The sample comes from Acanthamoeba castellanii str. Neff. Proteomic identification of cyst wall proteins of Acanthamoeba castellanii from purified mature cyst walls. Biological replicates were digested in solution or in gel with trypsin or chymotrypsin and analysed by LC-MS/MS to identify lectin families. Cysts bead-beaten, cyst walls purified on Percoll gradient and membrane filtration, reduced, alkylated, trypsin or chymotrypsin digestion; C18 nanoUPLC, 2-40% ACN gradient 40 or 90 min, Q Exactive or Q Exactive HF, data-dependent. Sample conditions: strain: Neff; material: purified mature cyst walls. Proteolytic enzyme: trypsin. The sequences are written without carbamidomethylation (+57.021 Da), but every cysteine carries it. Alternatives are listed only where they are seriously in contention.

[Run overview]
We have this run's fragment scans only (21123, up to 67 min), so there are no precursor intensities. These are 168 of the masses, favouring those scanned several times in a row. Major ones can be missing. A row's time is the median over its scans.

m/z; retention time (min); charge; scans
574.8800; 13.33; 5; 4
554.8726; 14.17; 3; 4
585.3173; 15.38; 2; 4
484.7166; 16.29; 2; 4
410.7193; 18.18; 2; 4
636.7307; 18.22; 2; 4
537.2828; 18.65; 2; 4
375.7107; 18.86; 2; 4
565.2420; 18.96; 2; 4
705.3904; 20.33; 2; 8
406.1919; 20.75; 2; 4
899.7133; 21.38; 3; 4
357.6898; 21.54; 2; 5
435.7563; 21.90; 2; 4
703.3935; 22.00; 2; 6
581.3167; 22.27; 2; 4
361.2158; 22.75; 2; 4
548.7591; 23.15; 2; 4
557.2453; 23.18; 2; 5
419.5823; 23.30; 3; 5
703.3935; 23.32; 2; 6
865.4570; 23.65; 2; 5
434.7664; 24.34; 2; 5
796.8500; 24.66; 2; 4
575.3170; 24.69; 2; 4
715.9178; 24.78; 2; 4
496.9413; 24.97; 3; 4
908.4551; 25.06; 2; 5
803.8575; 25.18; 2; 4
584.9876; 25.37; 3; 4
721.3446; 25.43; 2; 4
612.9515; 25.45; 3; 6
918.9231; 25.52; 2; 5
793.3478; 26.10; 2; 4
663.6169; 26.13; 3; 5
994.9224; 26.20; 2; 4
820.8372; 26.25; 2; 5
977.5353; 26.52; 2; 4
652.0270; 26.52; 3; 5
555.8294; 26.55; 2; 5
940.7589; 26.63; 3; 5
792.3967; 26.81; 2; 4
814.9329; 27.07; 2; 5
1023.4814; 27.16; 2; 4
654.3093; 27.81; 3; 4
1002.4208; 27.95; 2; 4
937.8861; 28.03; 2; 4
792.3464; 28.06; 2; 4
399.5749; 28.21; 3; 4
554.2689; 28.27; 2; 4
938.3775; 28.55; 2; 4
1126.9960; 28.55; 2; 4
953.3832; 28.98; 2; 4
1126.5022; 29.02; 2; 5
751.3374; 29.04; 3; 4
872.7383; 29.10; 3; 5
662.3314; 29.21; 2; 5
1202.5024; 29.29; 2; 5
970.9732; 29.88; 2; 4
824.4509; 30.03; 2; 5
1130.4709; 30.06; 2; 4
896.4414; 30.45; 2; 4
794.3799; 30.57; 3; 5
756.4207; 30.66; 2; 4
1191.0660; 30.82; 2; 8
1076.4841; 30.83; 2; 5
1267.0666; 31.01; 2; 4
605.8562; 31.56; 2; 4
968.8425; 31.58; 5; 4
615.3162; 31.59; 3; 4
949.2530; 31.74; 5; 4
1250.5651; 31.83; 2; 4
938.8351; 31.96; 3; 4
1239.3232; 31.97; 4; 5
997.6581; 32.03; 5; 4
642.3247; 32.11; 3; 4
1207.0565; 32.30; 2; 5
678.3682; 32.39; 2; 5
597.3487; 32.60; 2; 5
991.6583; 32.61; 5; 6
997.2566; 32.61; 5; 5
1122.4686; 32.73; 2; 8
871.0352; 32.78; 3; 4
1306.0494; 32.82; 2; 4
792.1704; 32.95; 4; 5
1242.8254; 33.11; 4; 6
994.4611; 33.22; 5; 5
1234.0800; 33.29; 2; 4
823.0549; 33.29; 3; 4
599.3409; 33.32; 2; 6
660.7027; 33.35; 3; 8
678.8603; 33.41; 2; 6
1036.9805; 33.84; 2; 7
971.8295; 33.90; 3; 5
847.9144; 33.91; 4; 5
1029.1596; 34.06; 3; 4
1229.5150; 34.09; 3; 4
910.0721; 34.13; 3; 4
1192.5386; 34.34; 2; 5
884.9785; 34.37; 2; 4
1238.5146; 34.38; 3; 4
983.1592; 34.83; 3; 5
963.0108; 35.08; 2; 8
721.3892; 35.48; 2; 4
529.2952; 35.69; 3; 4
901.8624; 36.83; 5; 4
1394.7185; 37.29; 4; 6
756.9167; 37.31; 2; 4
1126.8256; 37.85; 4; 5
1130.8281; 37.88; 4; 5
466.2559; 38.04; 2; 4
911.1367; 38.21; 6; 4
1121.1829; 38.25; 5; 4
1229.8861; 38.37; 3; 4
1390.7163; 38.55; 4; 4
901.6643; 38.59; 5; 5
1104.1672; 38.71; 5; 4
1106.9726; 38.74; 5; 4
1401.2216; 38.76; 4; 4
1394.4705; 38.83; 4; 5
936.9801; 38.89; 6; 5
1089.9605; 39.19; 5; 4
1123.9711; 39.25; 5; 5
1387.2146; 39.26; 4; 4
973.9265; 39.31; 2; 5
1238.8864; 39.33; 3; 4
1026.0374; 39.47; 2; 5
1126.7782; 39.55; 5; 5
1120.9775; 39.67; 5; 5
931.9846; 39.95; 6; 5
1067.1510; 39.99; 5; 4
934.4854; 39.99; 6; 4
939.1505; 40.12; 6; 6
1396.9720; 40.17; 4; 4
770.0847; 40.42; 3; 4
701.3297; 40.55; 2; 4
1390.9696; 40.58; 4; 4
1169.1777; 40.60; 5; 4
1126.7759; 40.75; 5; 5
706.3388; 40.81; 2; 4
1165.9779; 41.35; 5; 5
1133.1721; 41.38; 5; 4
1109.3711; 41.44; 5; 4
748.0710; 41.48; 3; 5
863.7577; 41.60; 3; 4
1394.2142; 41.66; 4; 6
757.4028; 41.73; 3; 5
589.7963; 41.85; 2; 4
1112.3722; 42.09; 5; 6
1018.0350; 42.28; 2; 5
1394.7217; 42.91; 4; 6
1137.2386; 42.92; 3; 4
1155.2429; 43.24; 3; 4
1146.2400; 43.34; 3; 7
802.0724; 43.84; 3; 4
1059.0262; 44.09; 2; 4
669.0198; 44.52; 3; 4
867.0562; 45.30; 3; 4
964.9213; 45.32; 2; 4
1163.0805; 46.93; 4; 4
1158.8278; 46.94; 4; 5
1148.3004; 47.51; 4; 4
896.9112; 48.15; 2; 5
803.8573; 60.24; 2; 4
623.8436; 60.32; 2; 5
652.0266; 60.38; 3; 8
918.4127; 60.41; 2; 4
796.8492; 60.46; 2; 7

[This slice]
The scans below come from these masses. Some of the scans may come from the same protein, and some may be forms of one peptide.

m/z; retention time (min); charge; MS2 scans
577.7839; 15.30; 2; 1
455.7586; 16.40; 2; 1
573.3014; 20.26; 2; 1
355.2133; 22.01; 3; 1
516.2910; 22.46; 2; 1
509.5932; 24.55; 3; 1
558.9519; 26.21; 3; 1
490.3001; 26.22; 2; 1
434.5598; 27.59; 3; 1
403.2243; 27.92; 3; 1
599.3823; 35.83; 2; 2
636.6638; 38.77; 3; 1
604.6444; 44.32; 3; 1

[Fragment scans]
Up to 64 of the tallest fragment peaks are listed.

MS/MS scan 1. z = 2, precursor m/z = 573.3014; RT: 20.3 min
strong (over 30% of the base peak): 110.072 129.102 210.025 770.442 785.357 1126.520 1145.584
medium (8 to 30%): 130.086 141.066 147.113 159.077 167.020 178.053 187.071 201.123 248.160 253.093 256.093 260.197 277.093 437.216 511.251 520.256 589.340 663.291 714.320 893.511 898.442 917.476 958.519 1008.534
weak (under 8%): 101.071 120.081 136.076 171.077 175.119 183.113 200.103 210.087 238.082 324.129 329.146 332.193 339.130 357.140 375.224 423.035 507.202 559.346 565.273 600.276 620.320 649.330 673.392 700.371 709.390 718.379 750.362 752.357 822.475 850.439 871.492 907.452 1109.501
Peak annotations: 147.11 [y1], 248.16 [y2], 709.39 [y6], 822.48 [y7], 893.51 [y8], 1008.53 [y9], 253.09 [b2], 324.13 [b3], 437.22 [b4], 600.28 [b5], 714.32 [b6], 785.36 [b7], 898.44 [b8], 129.10 [y1-H2O], 130.09 [y1-NH3], 110.07 [imm(H)], 136.08 [imm(Y)]
Candidate sequences:
1. HDALYNAITK, 0.99
From: HAM1-like N-terminal domain-containing protein (ACA1_157970, L8H976)

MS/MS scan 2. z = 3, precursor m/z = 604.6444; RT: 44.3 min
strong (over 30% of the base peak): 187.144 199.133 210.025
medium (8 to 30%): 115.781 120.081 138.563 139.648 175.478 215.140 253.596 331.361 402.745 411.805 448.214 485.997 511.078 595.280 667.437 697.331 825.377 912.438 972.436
Peak annotations: 448.21 [y4], 595.28 [y5], 825.38 [y7], 972.44 [y8], 215.14 [b2], 187.14 [a2], 120.08 [imm(F)]
Candidate sequences:
1. TLALAQEIFETFTGDR, 0.90
From: HAM1-like N-terminal domain-containing protein (ACA1_157970, L8H976)

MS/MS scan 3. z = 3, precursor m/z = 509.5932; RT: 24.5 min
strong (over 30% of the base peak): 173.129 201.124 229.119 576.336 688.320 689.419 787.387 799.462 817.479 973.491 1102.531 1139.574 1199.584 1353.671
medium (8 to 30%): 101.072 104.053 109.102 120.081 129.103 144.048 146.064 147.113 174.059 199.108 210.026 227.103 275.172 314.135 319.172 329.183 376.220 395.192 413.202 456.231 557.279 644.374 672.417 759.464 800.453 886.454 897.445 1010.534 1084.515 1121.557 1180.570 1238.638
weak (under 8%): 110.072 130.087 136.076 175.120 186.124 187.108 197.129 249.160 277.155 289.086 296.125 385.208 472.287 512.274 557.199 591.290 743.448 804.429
Peak annotations: 175.12 [y1], 319.17 [y3], 456.23 [y4], 557.28 [y5], 688.32 [y6], 787.39 [y7], 886.45 [y8], 973.49 [y9], 1102.53 [y10], 1199.58 [y11], 229.12 [b2], 1084.52 [y10-H2O], 591.29 [y11-H2O++], 201.12 [a2], 187.11 [int(SV)], 197.13 [int(VP)], 199.11 [int(PE-CO)], 227.10 [int(PE)], 296.13 [int(PES-H2O)], 314.14 [int(PES)], 413.20 [int(VPES)], 512.27 [int(PESVV)], 104.05 [imm(M)], 110.07 [imm(H)]
Candidate sequences:
1. DLVPESVVMTHSGR, 0.99
From: HAM1-like N-terminal domain-containing protein (ACA1_157970, L8H976)

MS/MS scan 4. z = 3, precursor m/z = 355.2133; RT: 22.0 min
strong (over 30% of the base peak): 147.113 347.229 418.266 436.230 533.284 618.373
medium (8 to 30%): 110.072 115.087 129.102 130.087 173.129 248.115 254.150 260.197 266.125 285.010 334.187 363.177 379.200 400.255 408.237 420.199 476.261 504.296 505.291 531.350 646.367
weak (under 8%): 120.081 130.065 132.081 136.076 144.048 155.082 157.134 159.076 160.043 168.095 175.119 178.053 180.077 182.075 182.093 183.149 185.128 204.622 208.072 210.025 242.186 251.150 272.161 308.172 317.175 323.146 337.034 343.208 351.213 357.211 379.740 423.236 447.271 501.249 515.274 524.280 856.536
Peak annotations: 147.11 [y1], 260.20 [y2], 347.23 [y3], 418.27 [y4], 531.35 [y5], 266.13 [b3], 436.23 [b5], 533.28 [b6], 646.37 [b7], 129.10 [y1-H2O], 130.09 [y1-NH3], 242.19 [y2-H2O], 400.26 [y4-H2O], 248.12 [b3-H2O], 515.27 [b6-H2O], 408.24 [a5], 505.29 [a6], 618.37 [a7], 155.08 [int(GP)], 157.13 [int(IA-CO)], 159.08 [int(AS)], 185.13 [int(IA)], 251.15 [int(HL)], 254.15 [int(IAS-H2O)], 272.16 [int(IAS)], 308.17 [int(HLG)], 110.07 [imm(H)]
Candidate sequences:
1. GAHLGPIASLK, 0.99
From: HAM1-like N-terminal domain-containing protein (ACA1_157970, L8H976)

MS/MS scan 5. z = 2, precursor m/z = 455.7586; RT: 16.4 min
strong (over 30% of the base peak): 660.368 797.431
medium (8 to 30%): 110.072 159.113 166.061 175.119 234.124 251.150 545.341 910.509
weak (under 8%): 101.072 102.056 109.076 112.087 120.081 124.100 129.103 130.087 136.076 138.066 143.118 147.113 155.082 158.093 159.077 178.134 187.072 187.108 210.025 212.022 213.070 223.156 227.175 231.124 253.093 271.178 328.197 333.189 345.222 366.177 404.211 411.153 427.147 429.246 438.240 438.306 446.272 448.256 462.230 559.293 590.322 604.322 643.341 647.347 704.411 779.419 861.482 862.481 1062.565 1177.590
Peak annotations: 175.12 [y1], 545.34 [y4], 660.37 [y5], 797.43 [y6], 251.15 [b2], 366.18 [b3], 158.09 [y1-NH3], 271.18 [y2-NH3], 643.34 [y5-NH3], 779.42 [y6-H2O], 223.16 [a2], 910.51 [precursor], 253.09 [int(HD)], 102.06 [imm(E)], 110.07 [imm(H)], 112.09 [imm(R-NH3)]
Candidate sequences:
1. LHDEKLR, 0.55
2. LHDIERK, 0.40
Another sequence also explains some of the peaks.
From: HAM1-like N-terminal domain-containing protein (ACA1_157970, L8H976), if the peptide is right

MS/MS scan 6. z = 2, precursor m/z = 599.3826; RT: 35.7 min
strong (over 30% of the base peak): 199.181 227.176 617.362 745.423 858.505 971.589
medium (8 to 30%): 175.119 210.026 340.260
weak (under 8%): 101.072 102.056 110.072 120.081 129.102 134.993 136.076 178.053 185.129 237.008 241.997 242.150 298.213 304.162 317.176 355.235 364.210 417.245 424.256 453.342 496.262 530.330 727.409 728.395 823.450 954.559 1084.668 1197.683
Peak annotations: 175.12 [y1], 304.16 [y2], 417.25 [y3], 530.33 [y4], 617.36 [y5], 745.42 [y6], 858.51 [y7], 971.59 [y8], 1084.67 [y9], 227.18 [b2], 340.26 [b3], 453.34 [b4], 727.41 [y6-H2O], 728.40 [y6-NH3], 364.21 [y6-H2O++], 954.56 [y8-NH3], 199.18 [a2], 242.15 [int(LQ)], 355.24 [int(ILQ)], 101.07 [imm(Q)], 102.06 [imm(E)]
Candidate sequences:
1. LIILQSLIER, 0.99
From: HAM1-like N-terminal domain-containing protein (ACA1_157970, L8H976)

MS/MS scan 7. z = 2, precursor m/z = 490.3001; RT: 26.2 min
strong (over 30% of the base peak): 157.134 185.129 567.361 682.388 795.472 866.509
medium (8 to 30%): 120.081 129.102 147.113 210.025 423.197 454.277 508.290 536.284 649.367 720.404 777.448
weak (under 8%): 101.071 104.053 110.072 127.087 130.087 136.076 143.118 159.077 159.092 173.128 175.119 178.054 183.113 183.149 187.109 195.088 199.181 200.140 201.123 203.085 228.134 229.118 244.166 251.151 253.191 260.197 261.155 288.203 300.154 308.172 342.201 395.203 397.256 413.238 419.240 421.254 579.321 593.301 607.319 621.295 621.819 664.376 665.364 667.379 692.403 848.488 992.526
Peak annotations: 147.11 [y1], 260.20 [y2], 397.26 [y3], 454.28 [y4], 567.36 [y5], 682.39 [y6], 795.47 [y7], 866.51 [y8], 185.13 [b2], 413.24 [b4], 720.40 [b7], 129.10 [y1-H2O], 130.09 [y1-NH3], 664.38 [y6-H2O], 665.36 [y6-NH3], 157.13 [a2], 195.09 [int(GH)], 201.12 [int(LD-CO)], 229.12 [int(LD)], 251.15 [int(HL)], 300.15 [int(ALD)], 308.17 [int(LGH)], 342.20 [int(LDL)], 421.25 [int(LGHL)], 423.20 [int(DLGH)], 110.07 [imm(H)]
Candidate sequences:
1. LALDLGHLK, 0.99
From: HAM1-like N-terminal domain-containing protein (ACA1_157970, L8H976)

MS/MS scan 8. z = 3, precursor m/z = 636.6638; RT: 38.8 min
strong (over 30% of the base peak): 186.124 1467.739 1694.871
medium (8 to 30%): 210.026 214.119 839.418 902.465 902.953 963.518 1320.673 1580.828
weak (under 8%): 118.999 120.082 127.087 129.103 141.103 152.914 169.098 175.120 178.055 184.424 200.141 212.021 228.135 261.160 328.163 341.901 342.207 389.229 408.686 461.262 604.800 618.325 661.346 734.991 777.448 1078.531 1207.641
Peak annotations: 175.12 [y1], 777.45 [y5], 389.23 [y5++], 963.52 [y7], 1320.67 [y10], 1467.74 [y11], 1580.83 [y12], 1694.87 [y13], 214.12 [b2], 328.16 [b3], 461.26 [y3-NH3], 839.42 [y13-NH3++], 186.12 [a2], 200.14 [int(NI-CO)], 228.14 [int(NI)], 261.16 [int(IF)], 120.08 [imm(F)]
Candidate sequences:
1. NVNIFIEDADIWFRR, 0.99
From: HAM1-like N-terminal domain-containing protein (ACA1_157970, L8H976)

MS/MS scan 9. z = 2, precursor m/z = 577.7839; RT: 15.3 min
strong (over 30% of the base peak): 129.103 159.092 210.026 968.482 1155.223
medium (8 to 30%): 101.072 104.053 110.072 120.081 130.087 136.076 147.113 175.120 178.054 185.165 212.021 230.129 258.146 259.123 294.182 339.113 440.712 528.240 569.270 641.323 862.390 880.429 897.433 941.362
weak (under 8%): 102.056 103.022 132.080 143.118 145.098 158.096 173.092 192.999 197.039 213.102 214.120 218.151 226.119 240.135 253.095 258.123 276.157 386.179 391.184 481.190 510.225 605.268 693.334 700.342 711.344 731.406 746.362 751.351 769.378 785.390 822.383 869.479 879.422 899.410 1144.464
Peak annotations: 147.11 [y1], 276.16 [y2], 391.18 [y3], 528.24 [y4], 641.32 [y5], 769.38 [y6], 897.43 [y7], 968.48 [y8], 258.12 [b2], 386.18 [b3], 879.42 [b7], 129.10 [y1-H2O], 130.09 [y1-NH3], 258.15 [y2-H2O], 510.23 [y4-H2O], 880.43 [y7-NH3], 440.71 [y7-NH3++], 746.36 [b6-H2O], 862.39 [b7-NH3], 230.13 [a2], 569.27 [precursor-NH3++], 101.07 [imm(Q)], 102.06 [imm(E)], 110.07 [imm(H)], 159.09 [imm(W)]
Candidate sequences:
1. WAQQLHDEK, 0.99
From: HAM1-like N-terminal domain-containing protein (ACA1_157970, L8H976)

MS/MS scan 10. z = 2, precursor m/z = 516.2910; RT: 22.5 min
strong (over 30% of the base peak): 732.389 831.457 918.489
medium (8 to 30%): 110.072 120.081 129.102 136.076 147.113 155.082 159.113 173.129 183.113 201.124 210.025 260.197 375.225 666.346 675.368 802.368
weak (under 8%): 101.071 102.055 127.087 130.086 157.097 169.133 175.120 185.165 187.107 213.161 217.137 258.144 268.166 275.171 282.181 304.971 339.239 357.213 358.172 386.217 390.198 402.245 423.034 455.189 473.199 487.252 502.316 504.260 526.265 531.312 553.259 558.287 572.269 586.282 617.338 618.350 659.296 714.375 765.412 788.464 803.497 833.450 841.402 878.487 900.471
Peak annotations: 147.11 [y1], 260.20 [y2], 375.23 [y3], 531.31 [y5], 618.35 [y6], 675.37 [y7], 732.39 [y8], 831.46 [y9], 918.49 [y10], 201.12 [b2], 357.21 [b4], 558.29 [b7], 129.10 [y1-H2O], 130.09 [y1-NH3], 714.38 [y8-H2O], 900.47 [y10-H2O], 183.11 [b2-H2O], 282.18 [b3-H2O], 173.13 [a2], 157.10 [int(VG)], 159.11 [int(SV-CO)], 187.11 [int(SV)]
Candidate sequences:
1. ISVGGSGVDLK, 0.99
From: HAM1-like N-terminal domain-containing protein (ACA1_157970, L8H976)

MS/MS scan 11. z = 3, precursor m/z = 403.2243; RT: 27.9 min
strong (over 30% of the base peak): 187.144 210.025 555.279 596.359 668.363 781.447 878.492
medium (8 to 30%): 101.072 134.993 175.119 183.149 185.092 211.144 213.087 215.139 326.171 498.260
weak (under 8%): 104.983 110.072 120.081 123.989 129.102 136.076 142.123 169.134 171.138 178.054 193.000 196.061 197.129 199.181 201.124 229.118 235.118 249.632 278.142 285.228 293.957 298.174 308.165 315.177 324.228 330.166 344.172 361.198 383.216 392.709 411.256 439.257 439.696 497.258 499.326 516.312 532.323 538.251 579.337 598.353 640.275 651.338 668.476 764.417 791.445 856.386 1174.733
Peak annotations: 175.12 [y1], 361.20 [y2], 498.26 [y3], 249.63 [y3++], 555.28 [y4], 278.14 [y4++], 668.36 [y5], 781.45 [y6], 878.49 [y7], 215.14 [b2], 330.17 [b3], 344.17 [y2-NH3], 538.25 [y4-NH3], 651.34 [y5-NH3], 326.17 [y5-NH3++], 764.42 [y6-NH3], 197.13 [b2-H2O], 187.14 [a2], 183.15 [int(PL-CO)], 185.09 [int(DP-CO)], 201.12 [int(LD-CO)], 211.14 [int(PL)], 213.09 [int(DP)], 229.12 [int(LD)], 324.23 [int(PLI)], 439.26 [int(LDPL)], 110.07 [imm(H)]
Candidate sequences:
1. TLDPLIGHWR, 0.99
From: HAM1-like N-terminal domain-containing protein (ACA1_157970, L8H976)

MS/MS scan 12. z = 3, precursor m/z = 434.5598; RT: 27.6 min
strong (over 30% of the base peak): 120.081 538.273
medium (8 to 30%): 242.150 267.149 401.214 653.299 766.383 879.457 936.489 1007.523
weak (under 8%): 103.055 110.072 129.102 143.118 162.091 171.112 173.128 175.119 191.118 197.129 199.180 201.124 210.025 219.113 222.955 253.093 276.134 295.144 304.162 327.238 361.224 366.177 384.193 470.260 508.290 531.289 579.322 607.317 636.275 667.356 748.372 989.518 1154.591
Peak annotations: 175.12 [y1], 304.16 [y2], 401.21 [y3], 538.27 [y4], 653.30 [y5], 766.38 [y6], 936.49 [y8], 1007.52 [y9], 1154.59 [y10], 295.14 [b2], 366.18 [b3], 636.28 [y5-NH3], 748.37 [y6-H2O], 989.52 [y9-H2O], 267.15 [a2], 143.12 [int(GL-CO)], 171.11 [int(GL)], 191.12 [int(FA-CO)], 219.11 [int(FA)], 242.15 [int(AGL)], 253.09 [int(DH)], 276.13 [int(FAG)], 110.07 [imm(H)], 120.08 [imm(F)]
Candidate sequences:
1. FFAGLLDHPER, 0.99
From: HAM1-like N-terminal domain-containing protein (ACA1_157970, L8H976)

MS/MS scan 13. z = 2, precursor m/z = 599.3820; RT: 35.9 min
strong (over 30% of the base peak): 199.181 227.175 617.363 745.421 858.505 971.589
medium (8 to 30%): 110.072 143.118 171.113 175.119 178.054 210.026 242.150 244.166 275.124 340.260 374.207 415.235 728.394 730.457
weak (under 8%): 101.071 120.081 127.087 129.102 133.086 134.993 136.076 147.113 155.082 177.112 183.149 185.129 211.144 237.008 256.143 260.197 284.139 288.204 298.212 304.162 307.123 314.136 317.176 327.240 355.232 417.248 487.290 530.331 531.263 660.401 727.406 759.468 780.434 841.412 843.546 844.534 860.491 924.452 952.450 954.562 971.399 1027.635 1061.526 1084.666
The same precursor as scan 6 and at about the same time. Recurring here: that scan's y2, y3, y4, y5, y6, y7, y8 and y9.
Peak annotations: 175.12 [y1], 304.16 [y2], 417.25 [y3], 530.33 [y4], 617.36 [y5], 745.42 [y6], 858.51 [y7], 971.59 [y8], 1084.67 [y9], 227.18 [b2], 340.26 [b3], 727.41 [y6-H2O], 728.39 [y6-NH3], 954.56 [y8-NH3], 199.18 [a2], 242.15 [int(LQ)], 355.23 [int(ILQ)], 101.07 [imm(Q)]
Candidate sequences:
1. LIILQSLIER, 0.99
From: HAM1-like N-terminal domain-containing protein (ACA1_157970, L8H976)

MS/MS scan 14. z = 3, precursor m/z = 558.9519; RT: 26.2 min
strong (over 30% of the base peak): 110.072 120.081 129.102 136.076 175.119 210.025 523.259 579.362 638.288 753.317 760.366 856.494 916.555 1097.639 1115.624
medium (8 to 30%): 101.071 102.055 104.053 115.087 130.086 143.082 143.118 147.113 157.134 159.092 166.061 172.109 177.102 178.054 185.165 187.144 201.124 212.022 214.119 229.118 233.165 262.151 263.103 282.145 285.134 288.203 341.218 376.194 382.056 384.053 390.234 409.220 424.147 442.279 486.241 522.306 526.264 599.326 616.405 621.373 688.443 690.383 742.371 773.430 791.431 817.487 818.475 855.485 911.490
Peak annotations: 175.12 [y1], 262.15 [y2], 376.19 [y3], 523.26 [y4], 638.29 [y5], 753.32 [y6], 409.22 [b4], 522.31 [b5], 621.37 [b6], 143.12 [a2], 110.07 [imm(H)], 120.08 [imm(F)]
Candidate sequences:
1. AVTHLVSTLDDFNSR, 0.99
From: BRCA1 C Terminus (BRCT) domain containing protein (ACA1_199340, L8H353)

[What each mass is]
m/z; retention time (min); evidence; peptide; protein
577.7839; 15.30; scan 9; WAQQLHDEK; HAM1-like N-terminal domain-containing protein (L8H976)
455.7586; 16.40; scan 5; LHDEKLR (uncertain); HAM1-like N-terminal domain-containing protein (L8H976), if the peptide is right
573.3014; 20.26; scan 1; HDALYNAITK; HAM1-like N-terminal domain-containing protein (L8H976)
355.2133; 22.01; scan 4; GAHLGPIASLK; HAM1-like N-terminal domain-containing protein (L8H976)
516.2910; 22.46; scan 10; ISVGGSGVDLK; HAM1-like N-terminal domain-containing protein (L8H976)
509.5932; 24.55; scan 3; DLVPESVVMTHSGR; HAM1-like N-terminal domain-containing protein (L8H976)
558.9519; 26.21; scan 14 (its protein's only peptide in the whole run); AVTHLVSTLDDFNSR; BRCA1 C Terminus (BRCT) domain containing protein (L8H353) (rests on one peptide)
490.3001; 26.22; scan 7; LALDLGHLK; HAM1-like N-terminal domain-containing protein (L8H976)
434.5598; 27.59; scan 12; FFAGLLDHPER; HAM1-like N-terminal domain-containing protein (L8H976)
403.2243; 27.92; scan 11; TLDPLIGHWR; HAM1-like N-terminal domain-containing protein (L8H976)
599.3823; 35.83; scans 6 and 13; LIILQSLIER; HAM1-like N-terminal domain-containing protein (L8H976)
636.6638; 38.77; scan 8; NVNIFIEDADIWFRR; HAM1-like N-terminal domain-containing protein (L8H976)
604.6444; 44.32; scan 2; TLALAQEIFETFTGDR; HAM1-like N-terminal domain-containing protein (L8H976)

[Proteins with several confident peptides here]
- Scans 1, 2, 3, 4, 6, 7, 8, 9, 10, 11, 12 and 13: 11 peptides of HAM1-like N-terminal domain-containing protein (ACA1_157970, L8H976). These scans cover residues 405-430, 452-462, 478-486, 545-554, 582-604, 622-636, 650-660, 694-703 and 743-753 of its 776 residues. Scan 5 may belong here too.